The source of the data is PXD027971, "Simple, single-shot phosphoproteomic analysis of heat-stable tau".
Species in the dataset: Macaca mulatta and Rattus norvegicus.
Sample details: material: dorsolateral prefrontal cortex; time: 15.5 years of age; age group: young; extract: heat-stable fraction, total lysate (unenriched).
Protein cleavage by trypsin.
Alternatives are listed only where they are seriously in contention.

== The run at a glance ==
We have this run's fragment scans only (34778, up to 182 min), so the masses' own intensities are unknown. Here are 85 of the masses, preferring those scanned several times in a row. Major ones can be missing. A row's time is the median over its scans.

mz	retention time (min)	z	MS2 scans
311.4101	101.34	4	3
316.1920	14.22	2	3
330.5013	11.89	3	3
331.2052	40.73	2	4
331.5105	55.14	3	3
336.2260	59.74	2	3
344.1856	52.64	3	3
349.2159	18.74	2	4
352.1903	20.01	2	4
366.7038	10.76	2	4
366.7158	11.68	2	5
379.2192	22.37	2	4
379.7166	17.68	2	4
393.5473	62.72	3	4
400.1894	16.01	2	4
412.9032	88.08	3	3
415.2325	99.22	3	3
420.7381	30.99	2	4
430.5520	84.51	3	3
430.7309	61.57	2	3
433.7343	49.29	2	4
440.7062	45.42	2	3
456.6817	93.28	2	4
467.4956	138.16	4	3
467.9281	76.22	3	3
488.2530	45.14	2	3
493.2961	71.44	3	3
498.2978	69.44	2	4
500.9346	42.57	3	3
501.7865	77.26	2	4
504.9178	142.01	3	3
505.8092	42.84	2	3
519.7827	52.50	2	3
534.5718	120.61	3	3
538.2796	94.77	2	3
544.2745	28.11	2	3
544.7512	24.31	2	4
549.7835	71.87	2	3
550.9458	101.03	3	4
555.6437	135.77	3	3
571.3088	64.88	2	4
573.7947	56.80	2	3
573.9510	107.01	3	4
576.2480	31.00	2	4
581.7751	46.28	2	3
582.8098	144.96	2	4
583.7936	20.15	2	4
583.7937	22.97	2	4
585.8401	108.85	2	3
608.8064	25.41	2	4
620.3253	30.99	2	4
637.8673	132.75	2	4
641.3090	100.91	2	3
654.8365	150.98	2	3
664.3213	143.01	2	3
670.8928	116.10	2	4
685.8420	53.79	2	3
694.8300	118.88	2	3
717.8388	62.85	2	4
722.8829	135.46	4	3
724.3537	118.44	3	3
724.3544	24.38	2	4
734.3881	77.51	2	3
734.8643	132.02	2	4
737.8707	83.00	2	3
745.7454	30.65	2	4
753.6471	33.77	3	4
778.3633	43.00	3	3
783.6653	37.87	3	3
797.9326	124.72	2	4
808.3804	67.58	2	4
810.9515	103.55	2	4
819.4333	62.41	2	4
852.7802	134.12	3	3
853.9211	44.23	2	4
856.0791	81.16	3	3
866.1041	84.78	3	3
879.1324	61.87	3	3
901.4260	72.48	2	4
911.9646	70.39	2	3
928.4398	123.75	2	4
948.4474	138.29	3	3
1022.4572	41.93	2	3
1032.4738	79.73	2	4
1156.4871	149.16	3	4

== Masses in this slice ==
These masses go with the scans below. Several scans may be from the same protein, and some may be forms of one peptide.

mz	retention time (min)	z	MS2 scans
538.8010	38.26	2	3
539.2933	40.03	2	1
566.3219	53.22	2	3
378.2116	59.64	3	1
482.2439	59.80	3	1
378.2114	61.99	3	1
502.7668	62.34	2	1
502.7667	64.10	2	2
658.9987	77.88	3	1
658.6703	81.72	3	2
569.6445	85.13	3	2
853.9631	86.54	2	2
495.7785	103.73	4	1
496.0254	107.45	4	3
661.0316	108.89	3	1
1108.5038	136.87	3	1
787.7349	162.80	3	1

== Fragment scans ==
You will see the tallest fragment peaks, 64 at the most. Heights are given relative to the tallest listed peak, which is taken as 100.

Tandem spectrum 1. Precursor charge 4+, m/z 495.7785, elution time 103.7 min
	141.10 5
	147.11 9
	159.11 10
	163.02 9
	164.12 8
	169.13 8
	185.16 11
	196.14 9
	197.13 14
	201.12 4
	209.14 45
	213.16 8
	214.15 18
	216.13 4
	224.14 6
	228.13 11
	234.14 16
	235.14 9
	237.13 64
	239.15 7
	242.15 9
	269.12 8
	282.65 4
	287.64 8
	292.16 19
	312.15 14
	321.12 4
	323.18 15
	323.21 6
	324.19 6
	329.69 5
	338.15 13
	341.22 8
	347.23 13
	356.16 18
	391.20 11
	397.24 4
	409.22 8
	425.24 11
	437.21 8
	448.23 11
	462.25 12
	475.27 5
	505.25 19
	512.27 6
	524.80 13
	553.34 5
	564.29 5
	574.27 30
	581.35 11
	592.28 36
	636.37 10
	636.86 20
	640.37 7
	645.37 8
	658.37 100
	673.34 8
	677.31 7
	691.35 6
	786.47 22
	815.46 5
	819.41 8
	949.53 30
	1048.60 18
Peaks accounted for:
m/z 658.37: y6
m/z 237.13: b2
m/z 209.14: a2
m/z 592.28: b7
m/z 574.27: b7-H2O
m/z 949.53: y8
m/z 786.47: y7
m/z 636.86: y11-NH3^2
m/z 292.16: int(YK)
m/z 505.25: b6
m/z 214.15: int(QI-CO)
m/z 1048.60: y9
m/z 356.16: int(PGGGS)
m/z 234.14: y2
m/z 312.15: int(PVD)
m/z 197.13: int(VP)
m/z 347.23: y3
m/z 524.80: y9^2
m/z 462.25: y4
m/z 581.35: y10^2
m/z 185.16: int(IV-CO)
m/z 448.23: b5
m/z 228.13: int(VQ)
m/z 391.20: b4
m/z 425.24: int(PVDL)
m/z 636.37: y11-H2O^2
m/z 147.11: y1
m/z 242.15: int(QI)
m/z 645.37: y11^2
m/z 269.12: int(PGGG)
m/z 287.64: b7-H2O^2
m/z 341.22: int(VQI)
m/z 819.41: b9
m/z 213.16: int(IV)
m/z 169.13: int(VP-CO)
m/z 673.34: b8-H2O
m/z 640.37: y6-H2O
m/z 512.27: int(PVDLS)
m/z 691.35: b8
m/z 329.69: y6^2
m/z 475.27: y8^2
m/z 564.29: a7
m/z 201.12: int(LS)
m/z 216.13: y2-H2O
Best hit: HVPGGGSVQIVYKPVDLSK
How sure: very strong, 99%
Protein: Microtubule-associated protein tau (MAPT, P57786)

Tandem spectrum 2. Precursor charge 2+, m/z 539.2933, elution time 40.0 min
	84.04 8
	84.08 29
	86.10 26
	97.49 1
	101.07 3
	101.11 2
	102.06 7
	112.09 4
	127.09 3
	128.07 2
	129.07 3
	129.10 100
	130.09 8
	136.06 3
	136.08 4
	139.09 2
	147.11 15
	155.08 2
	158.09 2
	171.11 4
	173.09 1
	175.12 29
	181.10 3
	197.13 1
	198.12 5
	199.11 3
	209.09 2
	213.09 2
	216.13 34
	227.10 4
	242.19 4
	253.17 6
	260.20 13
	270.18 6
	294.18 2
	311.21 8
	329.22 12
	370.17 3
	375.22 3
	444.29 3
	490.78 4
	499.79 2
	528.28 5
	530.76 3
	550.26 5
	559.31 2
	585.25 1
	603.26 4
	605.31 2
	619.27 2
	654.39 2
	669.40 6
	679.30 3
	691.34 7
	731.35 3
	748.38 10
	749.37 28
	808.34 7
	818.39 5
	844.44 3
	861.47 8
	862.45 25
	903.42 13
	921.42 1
Peaks accounted for:
m/z 129.10: y1-H2O
m/z 216.13: b2
m/z 84.08: imm. K-NH3
m/z 749.37: y7
m/z 86.10: imm. L/I
m/z 862.45: y8
m/z 147.11: y1
m/z 260.20: y2
m/z 329.22: b3
m/z 130.09: y1-NH3
m/z 84.04: imm. E-H2O
m/z 311.21: b3-H2O
m/z 102.06: imm. E
m/z 198.12: b2-H2O
m/z 818.39: b8
m/z 242.19: y2-H2O
m/z 731.35: y7-H2O
m/z 199.11: b2-NH3
m/z 375.22: y3
m/z 844.44: y8-H2O
m/z 605.31: y5
m/z 101.11: imm. K
Best hit: SKIGSTEN[+0.9840]LK
How sure: very strong, 99%
Protein: Microtubule-associated protein tau (MAPT, P57786)

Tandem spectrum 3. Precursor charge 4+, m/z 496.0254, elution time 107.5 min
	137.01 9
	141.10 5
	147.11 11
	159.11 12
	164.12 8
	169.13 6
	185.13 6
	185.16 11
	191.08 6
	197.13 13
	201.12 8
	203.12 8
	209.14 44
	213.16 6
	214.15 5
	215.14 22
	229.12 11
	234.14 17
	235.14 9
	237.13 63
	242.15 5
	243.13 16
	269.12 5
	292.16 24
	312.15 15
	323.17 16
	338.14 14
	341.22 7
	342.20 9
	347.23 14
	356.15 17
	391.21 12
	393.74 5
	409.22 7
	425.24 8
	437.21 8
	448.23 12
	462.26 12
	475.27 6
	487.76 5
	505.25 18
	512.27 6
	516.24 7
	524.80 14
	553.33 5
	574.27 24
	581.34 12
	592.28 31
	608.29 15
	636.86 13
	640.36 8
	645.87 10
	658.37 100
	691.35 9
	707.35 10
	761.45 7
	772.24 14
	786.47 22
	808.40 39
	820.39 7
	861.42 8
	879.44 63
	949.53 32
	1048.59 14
Relative to scan 1, the neutral mass is about 0.99 Da heavier. The peaks in common include that scan's y4, y6, y7, y8, y8^2, y9, y9^2 and y10^2. Moved by the same mass, divided by the ion's charge: that scan's b9 to 820.39, y11^2 to 645.87.
Peaks accounted for:
m/z 658.37: y6
m/z 237.13: b2
m/z 209.14: a2
m/z 949.53: y8
m/z 592.28: b7
m/z 292.16: int(YK)
m/z 574.27: b7-H2O
m/z 786.47: y7
m/z 215.14: int(Q[+0.9840]I-CO)
m/z 505.25: b6
m/z 234.14: y2
m/z 356.15: int(PGGGS)
m/z 243.13: int(Q[+0.9840]I)
m/z 312.15: int(PVD)
m/z 524.80: y9^2
m/z 347.23: y3
m/z 1048.59: y9
m/z 197.13: int(VP)
m/z 636.86: y11-H2O^2
m/z 448.23: b5
m/z 391.21: b4
m/z 581.34: y10^2
m/z 462.26: y4
m/z 147.11: y1
m/z 229.12: int(VQ[+0.9840])
m/z 185.16: int(IV-CO)
m/z 645.87: y11^2
m/z 691.35: b8
m/z 342.20: int(VQ[+0.9840]I)
m/z 640.36: y6-H2O
m/z 425.24: int(PVDL)
m/z 201.12: int(LS)
m/z 820.39: b9
m/z 213.16: int(IV)
m/z 475.27: y8^2
m/z 169.13: int(VP-CO)
m/z 512.27: int(PVDLS)
m/z 393.74: y7^2
m/z 269.12: int(PGGG)
Best hit: HVPGGGSVQ[+0.9840]IVYKPVDLSK
How sure: very strong, 98%
Protein: Microtubule-associated protein tau (MAPT, P57786)

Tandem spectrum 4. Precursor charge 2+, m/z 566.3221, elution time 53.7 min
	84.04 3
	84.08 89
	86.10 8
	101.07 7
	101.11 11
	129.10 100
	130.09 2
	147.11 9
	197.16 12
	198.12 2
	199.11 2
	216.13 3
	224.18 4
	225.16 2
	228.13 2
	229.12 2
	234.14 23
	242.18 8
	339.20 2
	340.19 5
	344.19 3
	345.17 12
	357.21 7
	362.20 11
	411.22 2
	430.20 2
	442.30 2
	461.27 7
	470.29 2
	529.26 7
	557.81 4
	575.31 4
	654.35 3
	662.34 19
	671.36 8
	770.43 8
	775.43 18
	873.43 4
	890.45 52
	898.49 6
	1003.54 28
Peaks accounted for:
m/z 129.10: y1-H2O
m/z 84.08: imm. K-NH3
m/z 890.45: y8
m/z 1003.54: y9
m/z 234.14: y2
m/z 662.34: y6
m/z 775.43: y7
m/z 345.17: y3-NH3
m/z 362.20: y3
m/z 101.11: a1
m/z 147.11: y1
m/z 770.43: b7
m/z 242.18: b2
m/z 86.10: imm. L/I
m/z 671.36: b6
m/z 357.21: b3
m/z 461.27: y4
m/z 101.07: imm. Q
m/z 898.49: b8
m/z 340.19: b3-NH3
m/z 557.81: prec-NH3^2
m/z 873.43: y8-NH3
m/z 575.31: y5
m/z 224.18: b2-H2O
m/z 216.13: y2-H2O
m/z 84.04: imm. Q-NH3
m/z 344.19: y3-H2O
m/z 654.35: b6-NH3
m/z 225.16: b2-NH3
m/z 442.30: a4
m/z 229.12: int(LD)
m/z 470.29: b4
m/z 339.20: b3-H2O
m/z 130.09: y1-NH3
m/z 228.13: int(VQ)
Best hit: KLDLSNVQSK
How sure: very strong, 99%
Protein: Microtubule-associated protein tau (MAPT, P57786)

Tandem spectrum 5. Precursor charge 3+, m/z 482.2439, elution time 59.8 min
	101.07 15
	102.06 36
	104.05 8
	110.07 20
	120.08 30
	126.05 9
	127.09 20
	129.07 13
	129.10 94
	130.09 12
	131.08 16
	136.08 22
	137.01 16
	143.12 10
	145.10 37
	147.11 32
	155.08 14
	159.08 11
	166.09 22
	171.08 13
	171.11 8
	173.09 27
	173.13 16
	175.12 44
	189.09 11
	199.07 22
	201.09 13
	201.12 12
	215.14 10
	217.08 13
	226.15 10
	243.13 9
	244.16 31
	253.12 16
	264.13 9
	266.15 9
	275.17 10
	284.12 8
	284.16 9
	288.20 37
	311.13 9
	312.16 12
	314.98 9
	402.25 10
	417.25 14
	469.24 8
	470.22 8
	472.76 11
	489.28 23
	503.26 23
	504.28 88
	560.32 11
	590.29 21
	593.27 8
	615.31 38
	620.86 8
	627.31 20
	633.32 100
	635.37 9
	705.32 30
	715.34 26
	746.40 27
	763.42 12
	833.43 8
Peaks accounted for:
m/z 129.10: y1-H2O
m/z 102.06: imm. E
m/z 147.11: y1
m/z 705.32: y7
m/z 503.26: y5
m/z 590.29: y6
m/z 627.31: b7
m/z 131.08: a2
m/z 130.09: y1-NH3
m/z 201.12: y2-NH3
m/z 159.08: b2
m/z 275.17: y3
m/z 104.05: imm. M
Best hit: SAKPGEGLDSPMGAK
How sure: strong, 90%
Protein: SH3 and multiple ankyrin repeat domains 2 (EGK_05888, G7NBN5)

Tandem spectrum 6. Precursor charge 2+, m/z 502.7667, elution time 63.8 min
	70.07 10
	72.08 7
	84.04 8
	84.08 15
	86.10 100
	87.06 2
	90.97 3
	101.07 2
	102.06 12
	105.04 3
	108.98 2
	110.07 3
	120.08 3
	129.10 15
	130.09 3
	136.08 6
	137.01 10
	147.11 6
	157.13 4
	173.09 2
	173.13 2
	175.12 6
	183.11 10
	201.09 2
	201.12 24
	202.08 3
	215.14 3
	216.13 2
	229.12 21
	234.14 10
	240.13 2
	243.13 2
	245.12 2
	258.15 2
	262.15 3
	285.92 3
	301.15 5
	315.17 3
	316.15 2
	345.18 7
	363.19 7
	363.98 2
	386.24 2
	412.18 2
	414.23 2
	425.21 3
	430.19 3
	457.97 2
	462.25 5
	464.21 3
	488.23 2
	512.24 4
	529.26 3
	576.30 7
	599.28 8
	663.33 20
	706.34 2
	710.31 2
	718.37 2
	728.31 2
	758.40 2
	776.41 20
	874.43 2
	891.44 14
Peaks accounted for:
m/z 86.10: imm. L/I
m/z 201.12: a2
m/z 229.12: b2
m/z 663.33: y6
m/z 776.41: y7
m/z 129.10: y1-H2O
m/z 84.08: imm. K-NH3
m/z 891.44: y8
m/z 234.14: y2
m/z 576.30: y5
m/z 363.19: y3
m/z 72.08: imm. V
m/z 345.18: y3-H2O
m/z 147.11: y1
m/z 462.25: y4
m/z 301.15: int(SNV)
m/z 430.19: int(DLSN)
m/z 130.09: y1-NH3
m/z 315.17: int(LSN)
m/z 202.08: int(SN)
m/z 87.06: imm. N
m/z 758.40: y7-H2O
m/z 216.13: y2-H2O
m/z 414.23: int(LSNV)
m/z 316.15: int(DLS)
Best hit: LDLSNVQ[+0.9840]SK
How sure: very strong, 99%
Protein: Microtubule-associated protein tau (MAPT, P57786)

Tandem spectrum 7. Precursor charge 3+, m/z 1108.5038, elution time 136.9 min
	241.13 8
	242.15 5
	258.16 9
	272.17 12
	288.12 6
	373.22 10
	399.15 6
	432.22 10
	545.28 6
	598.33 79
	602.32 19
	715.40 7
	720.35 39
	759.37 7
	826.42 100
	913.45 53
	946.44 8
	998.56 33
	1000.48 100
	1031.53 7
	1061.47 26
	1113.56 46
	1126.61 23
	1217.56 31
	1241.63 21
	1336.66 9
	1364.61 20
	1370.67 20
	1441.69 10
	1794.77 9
Peaks accounted for:
m/z 1000.48: y10
m/z 826.42: y8
m/z 598.33: y6
m/z 913.45: y9
m/z 1113.56: y11
m/z 720.35: b6
m/z 1217.56: b11
m/z 1061.47: b9
m/z 1241.63: y12
m/z 1364.61: b12
m/z 1370.67: y13
m/z 272.17: y2
m/z 373.22: y3
m/z 1441.69: y14
m/z 258.16: b2
m/z 1794.77: b16
m/z 241.13: b2-NH3
m/z 946.44: b8
m/z 399.15: int(PEDG)
m/z 288.12: int(SAE)
m/z 242.15: int(QL)
Best hit: TRPSMFPEDGVFADEDSAEQLSSPMPGATPR at M+1
How sure: very strong, 99%
Protein: SH3 and multiple ankyrin repeat domains 2 (EGK_05888, G7NBN5)

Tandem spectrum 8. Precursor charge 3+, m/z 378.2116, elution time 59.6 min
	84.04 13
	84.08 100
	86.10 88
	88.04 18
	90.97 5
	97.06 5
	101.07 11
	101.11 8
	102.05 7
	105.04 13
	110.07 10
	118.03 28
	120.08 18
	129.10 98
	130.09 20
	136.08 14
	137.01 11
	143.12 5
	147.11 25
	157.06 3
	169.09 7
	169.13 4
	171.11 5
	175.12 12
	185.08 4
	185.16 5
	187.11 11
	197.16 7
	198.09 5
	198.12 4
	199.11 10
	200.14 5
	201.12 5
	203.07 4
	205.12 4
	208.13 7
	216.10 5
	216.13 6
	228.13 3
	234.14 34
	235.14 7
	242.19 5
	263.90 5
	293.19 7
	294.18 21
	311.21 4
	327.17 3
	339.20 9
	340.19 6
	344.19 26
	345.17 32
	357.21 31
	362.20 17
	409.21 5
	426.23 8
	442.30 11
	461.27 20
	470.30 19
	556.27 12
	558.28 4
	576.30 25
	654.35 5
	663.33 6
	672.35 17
Against scan 4, the neutral mass is about 0.98 Da heavier. The peaks in common include that scan's b2, b3, b4, y1, y2, y3 and y4. Shifted by that mass: scan 4's b6 to 672.35, y5 to 576.30, y6 to 663.33.
Peaks accounted for:
m/z 84.08: imm. K-NH3
m/z 129.10: y1-H2O
m/z 86.10: imm. L/I
m/z 234.14: y2
m/z 345.17: y3-NH3
m/z 357.21: b3
m/z 344.19: y3-H2O
m/z 147.11: y1
m/z 576.30: y5
m/z 130.09: y1-NH3
m/z 461.27: y4
m/z 470.30: b4
m/z 88.04: imm. D
m/z 672.35: b6
m/z 362.20: y3
m/z 84.04: imm. Q-NH3
m/z 442.30: a4
m/z 101.07: imm. Q
m/z 339.20: b3-H2O
m/z 101.11: a1
m/z 216.13: y2-H2O
m/z 663.33: y6
m/z 340.19: b3-NH3
m/z 200.14: int(VQ-CO)
m/z 201.12: int(LS)
m/z 654.35: b6-H2O
m/z 216.10: int(QS)
m/z 198.09: int(QS-H2O)
m/z 242.19: b2
m/z 558.28: y5-H2O
m/z 203.07: int(SN[+0.9840])
m/z 228.13: int(VQ)
Best hit: KLDLSN[+0.9840]VQSK
How sure: very strong, 99%
Protein: Microtubule-associated protein tau (MAPT, P57786)

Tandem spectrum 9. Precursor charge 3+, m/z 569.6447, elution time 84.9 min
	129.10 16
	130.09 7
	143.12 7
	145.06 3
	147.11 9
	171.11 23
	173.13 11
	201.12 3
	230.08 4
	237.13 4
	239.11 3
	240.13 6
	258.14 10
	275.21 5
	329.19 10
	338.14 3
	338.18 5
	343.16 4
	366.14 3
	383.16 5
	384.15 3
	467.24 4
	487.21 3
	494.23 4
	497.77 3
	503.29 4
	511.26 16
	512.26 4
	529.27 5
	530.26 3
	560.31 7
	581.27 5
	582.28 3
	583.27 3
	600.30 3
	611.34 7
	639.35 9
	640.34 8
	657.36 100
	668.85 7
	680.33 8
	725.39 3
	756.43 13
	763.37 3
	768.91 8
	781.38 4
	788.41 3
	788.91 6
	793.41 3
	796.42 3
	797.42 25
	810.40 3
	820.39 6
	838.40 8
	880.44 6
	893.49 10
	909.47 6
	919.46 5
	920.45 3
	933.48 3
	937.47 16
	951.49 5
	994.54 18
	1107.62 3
Peaks accounted for:
m/z 657.36: y7
m/z 797.42: y16^2
m/z 171.11: b2
m/z 994.54: y10
m/z 129.10: y1-H2O
m/z 511.26: int(PGGGNK)
m/z 756.43: y8
m/z 173.13: int(SL-CO)
m/z 258.14: b3
m/z 893.49: y9
m/z 329.19: y7^2
m/z 147.11: y1
m/z 768.91: y15^2
m/z 640.34: y7-NH3
m/z 143.12: a2
m/z 668.85: y13^2
m/z 130.09: y1-NH3
m/z 560.31: y6
m/z 611.34: y12^2
m/z 788.91: y16-H2O^2 M+1
m/z 240.13: b3-H2O
m/z 275.21: y2
m/z 338.18: int(THV)
m/z 951.49: b9
m/z 383.16: int(PGGGN)
m/z 230.08: int(DN)
m/z 343.16: int(LDN)
m/z 503.29: y5
m/z 467.24: b9-H2O^2
m/z 237.13: int(HV)
m/z 933.48: b9-H2O
m/z 725.39: y14^2
m/z 582.28: b6-H2O
m/z 788.41: y16-H2O^2
m/z 239.11: int(TH)
m/z 796.42: b8-H2O
m/z 583.27: b6-NH3
m/z 145.06: int(GS)
m/z 201.12: int(SL)
m/z 497.77: y10^2
m/z 600.30: b6
m/z 1107.62: y11
Best hit: IGSLDNITHVPGGGNKK
How sure: very strong, 99%
Protein: Microtubule-associated protein tau (MAPT, P57786)

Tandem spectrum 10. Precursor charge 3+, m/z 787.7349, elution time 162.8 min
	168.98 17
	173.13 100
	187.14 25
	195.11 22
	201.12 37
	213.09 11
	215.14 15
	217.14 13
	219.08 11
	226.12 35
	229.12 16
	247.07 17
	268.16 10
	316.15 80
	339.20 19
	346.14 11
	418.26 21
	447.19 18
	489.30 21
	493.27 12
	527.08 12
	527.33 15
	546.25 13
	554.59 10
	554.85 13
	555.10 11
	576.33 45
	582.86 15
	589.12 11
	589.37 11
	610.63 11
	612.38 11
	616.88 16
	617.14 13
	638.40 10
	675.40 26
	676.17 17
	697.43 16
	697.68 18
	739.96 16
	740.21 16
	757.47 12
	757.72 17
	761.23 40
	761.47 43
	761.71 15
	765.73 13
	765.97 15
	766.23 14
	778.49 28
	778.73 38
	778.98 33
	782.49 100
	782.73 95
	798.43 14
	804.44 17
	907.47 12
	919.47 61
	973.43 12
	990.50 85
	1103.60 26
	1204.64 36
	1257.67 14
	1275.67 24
Peaks accounted for:
m/z 173.13: a2
m/z 990.50: y10
m/z 316.15: b3
m/z 919.47: y9
m/z 576.33: y6
m/z 201.12: b2
m/z 1204.64: y12
m/z 226.12: int(PQ)
m/z 675.40: y7
m/z 1103.60: y11
m/z 187.14: int(TL-CO)
m/z 1275.67: y13
m/z 489.30: y5
m/z 418.26: y4
m/z 339.20: int(PQL)
m/z 447.19: b4
m/z 804.44: y8
m/z 247.07: int(DM)
m/z 229.12: int(ID)
m/z 215.14: int(TL)
m/z 798.43: y16-H2O^2
m/z 1257.67: y13-H2O
m/z 546.25: b5
m/z 973.43: b9
m/z 219.08: int(DM-CO)
m/z 346.14: int(DMV)
Best hit: SIDMVDSPQLATLADEVSASLAK
How sure: very strong, 99%
Protein: Microtubule-associated protein tau (MAPT, P57786)

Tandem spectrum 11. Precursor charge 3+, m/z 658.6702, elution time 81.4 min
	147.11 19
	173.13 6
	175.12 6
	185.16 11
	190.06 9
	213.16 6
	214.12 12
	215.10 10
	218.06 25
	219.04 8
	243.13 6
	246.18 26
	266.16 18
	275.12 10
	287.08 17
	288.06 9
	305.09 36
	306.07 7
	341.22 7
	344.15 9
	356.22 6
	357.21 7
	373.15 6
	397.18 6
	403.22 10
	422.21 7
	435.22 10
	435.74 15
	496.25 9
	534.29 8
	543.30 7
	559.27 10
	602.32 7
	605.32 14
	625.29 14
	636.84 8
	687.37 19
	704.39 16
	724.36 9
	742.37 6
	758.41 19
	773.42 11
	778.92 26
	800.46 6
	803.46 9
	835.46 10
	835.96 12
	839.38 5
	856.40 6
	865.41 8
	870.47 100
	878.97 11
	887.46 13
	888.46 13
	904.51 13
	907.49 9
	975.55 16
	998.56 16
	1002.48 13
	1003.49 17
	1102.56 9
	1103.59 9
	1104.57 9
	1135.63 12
Peaks accounted for:
m/z 870.47: y9
m/z 305.09: b3
m/z 778.92: y15^2
m/z 246.18: y2
m/z 218.06: b2
m/z 147.11: y1
m/z 266.16: int(HK)
m/z 287.08: b3-H2O
m/z 998.56: y10
m/z 435.74: y9^2
m/z 605.32: y18^3
m/z 835.96: y16^2 M+1
m/z 773.42: y8
m/z 878.97: y17^2
m/z 835.46: y16^2
m/z 403.22: int(HHK)
m/z 275.12: int(HH)
m/z 907.49: y18^2
m/z 190.06: a2
m/z 496.25: int(PGGGQV)
m/z 636.84: y12^2
m/z 357.21: y3-H2O
m/z 422.21: int(GNIH)
m/z 397.18: int(PGGGQ)
m/z 856.40: b17-NH3^2
m/z 839.38: b8
Best hit: C[+57.0215]GSLGNIHHKPGGGQVEVK
How sure: very strong, 99%
Protein: Microtubule-associated protein tau (MAPT, P57786)

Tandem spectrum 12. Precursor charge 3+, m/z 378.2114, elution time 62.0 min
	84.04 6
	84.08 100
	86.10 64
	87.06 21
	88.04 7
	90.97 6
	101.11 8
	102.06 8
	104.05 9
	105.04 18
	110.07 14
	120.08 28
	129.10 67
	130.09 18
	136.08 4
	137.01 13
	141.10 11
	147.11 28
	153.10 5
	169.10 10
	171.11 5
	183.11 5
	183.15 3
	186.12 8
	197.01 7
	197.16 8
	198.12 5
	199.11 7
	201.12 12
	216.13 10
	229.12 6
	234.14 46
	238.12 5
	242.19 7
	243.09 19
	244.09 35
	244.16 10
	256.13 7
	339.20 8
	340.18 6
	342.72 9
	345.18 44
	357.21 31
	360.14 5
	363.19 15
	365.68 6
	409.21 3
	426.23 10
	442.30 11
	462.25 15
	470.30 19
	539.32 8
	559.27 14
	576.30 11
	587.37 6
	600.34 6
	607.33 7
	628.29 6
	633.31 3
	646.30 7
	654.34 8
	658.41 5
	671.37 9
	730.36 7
Same precursor as scan 8, but 2 min later. A modification may sit on another residue here, which would move the fragments between the two sites. The peaks in common include that scan's b2, b3, b4, y1, y2 and y5.
Peaks accounted for:
m/z 84.08: imm. K-NH3
m/z 129.10: y1-H2O
m/z 86.10: imm. L/I
m/z 234.14: y2
m/z 345.18: y3-H2O
m/z 357.21: b3
m/z 147.11: y1
m/z 87.06: imm. N
m/z 470.30: b4
m/z 130.09: y1-NH3
m/z 462.25: y4
m/z 363.19: y3
m/z 559.27: y5-NH3
m/z 201.12: int(LS)
m/z 442.30: a4
m/z 576.30: y5
m/z 216.13: y2-H2O
m/z 671.37: b6
m/z 539.32: b5-H2O
m/z 339.20: b3-H2O
m/z 654.34: b6-NH3
m/z 101.11: a1
m/z 88.04: imm. D
m/z 242.19: b2
m/z 646.30: y6-NH3
m/z 229.12: int(LD)
m/z 340.18: b3-NH3
m/z 183.11: int(LS-H2O)
Best hit: KLDLSNVQ[+0.9840]SK
How sure: very strong, 99%
Protein: Microtubule-associated protein tau (MAPT, P57786)

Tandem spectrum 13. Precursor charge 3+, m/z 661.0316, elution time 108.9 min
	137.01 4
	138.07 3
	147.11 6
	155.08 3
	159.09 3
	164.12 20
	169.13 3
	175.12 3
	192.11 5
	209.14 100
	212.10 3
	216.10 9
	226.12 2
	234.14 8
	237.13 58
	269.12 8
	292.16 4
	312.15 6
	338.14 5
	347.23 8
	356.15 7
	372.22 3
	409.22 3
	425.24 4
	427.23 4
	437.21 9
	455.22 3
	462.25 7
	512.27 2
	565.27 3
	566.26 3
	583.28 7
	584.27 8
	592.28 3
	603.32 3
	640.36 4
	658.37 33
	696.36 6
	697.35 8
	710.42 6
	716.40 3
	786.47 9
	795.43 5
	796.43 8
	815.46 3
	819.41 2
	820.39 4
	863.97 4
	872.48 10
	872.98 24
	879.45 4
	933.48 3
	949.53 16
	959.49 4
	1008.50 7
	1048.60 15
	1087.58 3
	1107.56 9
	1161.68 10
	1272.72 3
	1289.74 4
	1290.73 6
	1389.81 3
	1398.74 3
The same neutral mass as scan 3, at another charge. Recurring here: scan 3's y1, y2, y3, y4, y6, y7, y8 and y9.
Peaks accounted for:
m/z 209.14: a2
m/z 237.13: b2
m/z 658.37: y6
m/z 872.98: y17^2
m/z 949.53: y8
m/z 1048.60: y9
m/z 1161.68: y10
m/z 786.47: y7
m/z 234.14: y2
m/z 347.23: y3
m/z 269.12: int(PGGG)
m/z 356.15: int(PGGGS)
m/z 462.25: y4
m/z 1290.73: y11
m/z 312.15: int(PVD)
m/z 147.11: y1
m/z 640.36: y6-H2O
m/z 425.24: int(PVDL)
m/z 863.97: y17-H2O^2
m/z 820.39: b9
m/z 292.16: int(YK)
m/z 155.08: int(PG)
m/z 592.28: b7
m/z 212.10: int(PGG)
m/z 1272.72: y11-H2O
m/z 933.48: b10
m/z 512.27: int(PVDLS)
Best hit: HVPGGGSVQ[+0.9840]IVYKPVDLSK
How sure: strong, 85%
Also possible: HVPGGGSVQIVYKPVDLSK at M+1, very weak, 10%
Deamidation and a 13C precursor both add about 1 Da.
Protein: Microtubule-associated protein tau (MAPT, P57786)

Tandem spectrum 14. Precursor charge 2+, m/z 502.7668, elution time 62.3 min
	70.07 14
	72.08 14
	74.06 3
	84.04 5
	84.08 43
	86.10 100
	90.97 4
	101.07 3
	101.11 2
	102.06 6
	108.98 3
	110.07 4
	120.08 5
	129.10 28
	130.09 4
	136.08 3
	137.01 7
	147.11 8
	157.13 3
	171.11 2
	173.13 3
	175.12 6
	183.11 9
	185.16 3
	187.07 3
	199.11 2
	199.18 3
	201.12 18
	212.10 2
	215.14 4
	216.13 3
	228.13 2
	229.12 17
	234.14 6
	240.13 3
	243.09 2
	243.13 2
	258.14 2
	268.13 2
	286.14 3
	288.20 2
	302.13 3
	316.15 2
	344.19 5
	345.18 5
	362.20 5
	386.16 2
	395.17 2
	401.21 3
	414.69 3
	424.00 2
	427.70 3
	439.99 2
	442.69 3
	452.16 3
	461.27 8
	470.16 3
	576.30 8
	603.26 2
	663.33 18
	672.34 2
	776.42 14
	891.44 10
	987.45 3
Same precursor as scan 6, but 2 min earlier. A modification may sit on another residue here, which would move the fragments between the two sites. The peaks in common include that scan's b2, y1, y2, y5, y6, y7 and y8.
Peaks accounted for:
m/z 86.10: imm. L/I
m/z 84.08: imm. K-NH3
m/z 129.10: y1-H2O
m/z 201.12: a2
m/z 663.33: y6
m/z 229.12: b2
m/z 72.08: imm. V
m/z 776.42: y7
m/z 891.44: y8
m/z 147.11: y1
m/z 461.27: y4
m/z 576.30: y5
m/z 234.14: y2
m/z 84.04: imm. Q-NH3
m/z 362.20: y3
m/z 345.18: y3-NH3
m/z 344.19: y3-H2O
m/z 130.09: y1-NH3
m/z 216.13: y2-H2O
m/z 302.13: int(SN[+0.9840]V)
m/z 101.07: imm. Q
m/z 316.15: int(DLS)
m/z 228.13: int(VQ)
m/z 101.11: imm. K
Best hit: LDLSN[+0.9840]VQSK
How sure: very strong, 99%
Protein: Microtubule-associated protein tau (MAPT, P57786)

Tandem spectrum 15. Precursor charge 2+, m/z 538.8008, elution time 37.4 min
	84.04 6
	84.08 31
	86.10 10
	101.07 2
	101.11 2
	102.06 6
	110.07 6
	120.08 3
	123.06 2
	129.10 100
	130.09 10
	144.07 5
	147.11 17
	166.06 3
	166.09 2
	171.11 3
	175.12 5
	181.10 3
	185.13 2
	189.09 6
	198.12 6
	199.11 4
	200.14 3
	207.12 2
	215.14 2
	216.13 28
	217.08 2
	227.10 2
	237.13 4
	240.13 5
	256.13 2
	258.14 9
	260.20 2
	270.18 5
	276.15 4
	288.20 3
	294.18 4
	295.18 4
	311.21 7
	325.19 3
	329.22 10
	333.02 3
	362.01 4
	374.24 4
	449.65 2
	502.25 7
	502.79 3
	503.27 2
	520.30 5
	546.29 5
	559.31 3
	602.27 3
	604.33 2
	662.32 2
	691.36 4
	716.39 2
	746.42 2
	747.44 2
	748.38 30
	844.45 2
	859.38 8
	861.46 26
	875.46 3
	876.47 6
Relative to scan 2, this peptide measures about 0.99 Da lighter. The peaks in common include scan 2's b2, b3, y1 and y2. Moved by the same mass: that scan's y3 to 374.24, y5 to 604.33, y7 to 748.38, y8 to 861.46.
Peaks accounted for:
m/z 129.10: y1-H2O
m/z 84.08: imm. K-NH3
m/z 748.38: y7
m/z 216.13: b2
m/z 861.46: y8
m/z 147.11: y1
m/z 86.10: imm. L/I
m/z 130.09: y1-NH3
m/z 329.22: b3
m/z 258.14: int(IGS)
m/z 311.21: b3-H2O
m/z 84.04: imm. E-H2O
m/z 198.12: b2-H2O
m/z 102.06: imm. E
m/z 240.13: int(IGS-H2O)
m/z 374.24: y3
m/z 691.36: y6
m/z 199.11: b2-NH3
m/z 604.33: y5
m/z 101.11: imm. K
m/z 260.20: y2
Best hit: SKIGSTENLK
How sure: very strong, 99%
Protein: Microtubule-associated protein tau (MAPT, P57786)

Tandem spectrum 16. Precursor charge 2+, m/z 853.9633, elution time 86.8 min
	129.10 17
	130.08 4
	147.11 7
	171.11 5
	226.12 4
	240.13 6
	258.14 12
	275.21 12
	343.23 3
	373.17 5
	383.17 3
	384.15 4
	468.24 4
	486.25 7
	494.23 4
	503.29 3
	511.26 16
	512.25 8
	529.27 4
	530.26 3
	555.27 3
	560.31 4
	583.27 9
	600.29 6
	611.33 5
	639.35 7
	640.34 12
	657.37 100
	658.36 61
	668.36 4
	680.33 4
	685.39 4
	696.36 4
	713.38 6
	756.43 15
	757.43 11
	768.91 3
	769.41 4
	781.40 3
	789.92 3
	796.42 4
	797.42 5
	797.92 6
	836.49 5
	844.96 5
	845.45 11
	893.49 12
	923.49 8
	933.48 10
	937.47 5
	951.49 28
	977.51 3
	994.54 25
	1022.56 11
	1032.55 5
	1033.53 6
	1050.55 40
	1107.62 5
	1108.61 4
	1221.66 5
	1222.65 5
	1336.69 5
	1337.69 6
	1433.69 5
The same neutral mass as scan 9, at another charge, but 2 min later. Recurring here: scan 9's y7, y8, y9, y10, y11, y12^2, y15^2 and y16^2.
Peaks accounted for:
m/z 657.37: y7
m/z 1050.55: b10
m/z 951.49: b9
m/z 994.54: y10
m/z 129.10: y1-H2O
m/z 511.26: int(PGGGNK)
m/z 756.43: y8
m/z 258.14: b3
m/z 640.34: y7-NH3
m/z 893.49: y9
m/z 275.21: y2
m/z 845.45: prec-NH3^2
m/z 1022.56: a10
m/z 933.48: b9-H2O
m/z 583.27: b6-NH3
m/z 923.49: a9
m/z 486.25: b5
m/z 147.11: y1
m/z 713.38: b7
m/z 600.29: b6
m/z 240.13: b3-H2O
m/z 1033.53: b10-NH3
m/z 1337.69: y13 M+1
m/z 797.92: y16^2 M+1
m/z 797.42: y16^2
m/z 1221.66: y12
m/z 1032.55: b10-H2O
m/z 373.17: int(GSLD)
m/z 611.33: y12^2
m/z 844.96: prec-H2O^2
m/z 171.11: b2
m/z 1336.69: y13
m/z 1107.62: y11
m/z 130.08: y1-NH3
m/z 696.36: b7-NH3
m/z 560.31: y6
m/z 769.41: y15^2 M+1
m/z 468.24: b5-H2O
m/z 796.42: b8-H2O
m/z 977.51: y10-NH3
m/z 383.17: int(PGGGN)
m/z 768.91: y15^2
m/z 503.29: y5
Best hit: IGSLDNITHVPGGGNKK
How sure: very strong, 99%
Protein: Microtubule-associated protein tau (MAPT, P57786)

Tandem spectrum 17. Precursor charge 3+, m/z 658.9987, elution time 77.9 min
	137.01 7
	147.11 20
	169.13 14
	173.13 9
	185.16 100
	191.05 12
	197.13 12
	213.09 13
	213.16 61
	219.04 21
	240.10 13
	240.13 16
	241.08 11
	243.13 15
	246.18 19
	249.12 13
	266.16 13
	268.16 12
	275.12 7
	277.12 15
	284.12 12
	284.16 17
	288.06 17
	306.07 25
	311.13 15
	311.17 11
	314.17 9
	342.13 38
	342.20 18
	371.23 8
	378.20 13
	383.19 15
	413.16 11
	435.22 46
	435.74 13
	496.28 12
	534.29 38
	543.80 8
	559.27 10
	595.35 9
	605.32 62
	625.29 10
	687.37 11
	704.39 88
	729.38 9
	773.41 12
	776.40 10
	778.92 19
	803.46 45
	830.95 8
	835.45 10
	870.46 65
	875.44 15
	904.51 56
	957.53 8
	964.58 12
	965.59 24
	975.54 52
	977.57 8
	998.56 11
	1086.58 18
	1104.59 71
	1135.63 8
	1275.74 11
Peaks accounted for: -
Best hit: not identified

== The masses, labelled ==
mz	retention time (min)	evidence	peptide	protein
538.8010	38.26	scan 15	SKIGSTENLK	MAPT
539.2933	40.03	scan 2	SKIGSTEN[+0.9840]LK	MAPT
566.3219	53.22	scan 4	KLDLSNVQSK	MAPT
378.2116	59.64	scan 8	KLDLSN[+0.9840]VQSK	MAPT
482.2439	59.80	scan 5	SAKPGEGLDSPMGAK	SH3 and multiple ankyrin repeat domains 2 (G7NBN5)
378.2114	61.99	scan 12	KLDLSNVQ[+0.9840]SK	MAPT
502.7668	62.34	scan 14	LDLSN[+0.9840]VQSK	MAPT
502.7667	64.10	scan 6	LDLSNVQ[+0.9840]SK	MAPT
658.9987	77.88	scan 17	unknown	-
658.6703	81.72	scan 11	C[+57.0215]GSLGNIHHKPGGGQVEVK	MAPT
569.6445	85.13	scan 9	IGSLDNITHVPGGGNKK	MAPT
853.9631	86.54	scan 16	IGSLDNITHVPGGGNKK	MAPT
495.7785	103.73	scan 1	HVPGGGSVQIVYKPVDLSK	MAPT
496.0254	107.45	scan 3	HVPGGGSVQ[+0.9840]IVYKPVDLSK	MAPT
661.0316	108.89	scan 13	HVPGGGSVQ[+0.9840]IVYKPVDLSK	MAPT
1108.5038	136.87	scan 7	TRPSMFPEDGVFADEDSAEQLSSPMPGATPR at M+1	SH3 and multiple ankyrin repeat domains 2 (G7NBN5)
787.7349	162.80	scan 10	SIDMVDSPQLATLADEVSASLAK	MAPT

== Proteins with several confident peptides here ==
- Scans 1, 2, 3, 4, 6, 8, 9, 10, 11, 12, 13, 14, 15 and 16: 7 peptides of Microtubule-associated protein tau (MAPT, P57786). These scans cover residues 276-285, 299-308, 317-335, 340-358, 372-388 and 434-456 of its 459 residues.
- Scans 5 and 7: 2 peptides of SH3 and multiple ankyrin repeat domains 2 (EGK_05888, G7NBN5). These scans cover residues 1114-1144 and 1632-1646 of its 1842 residues.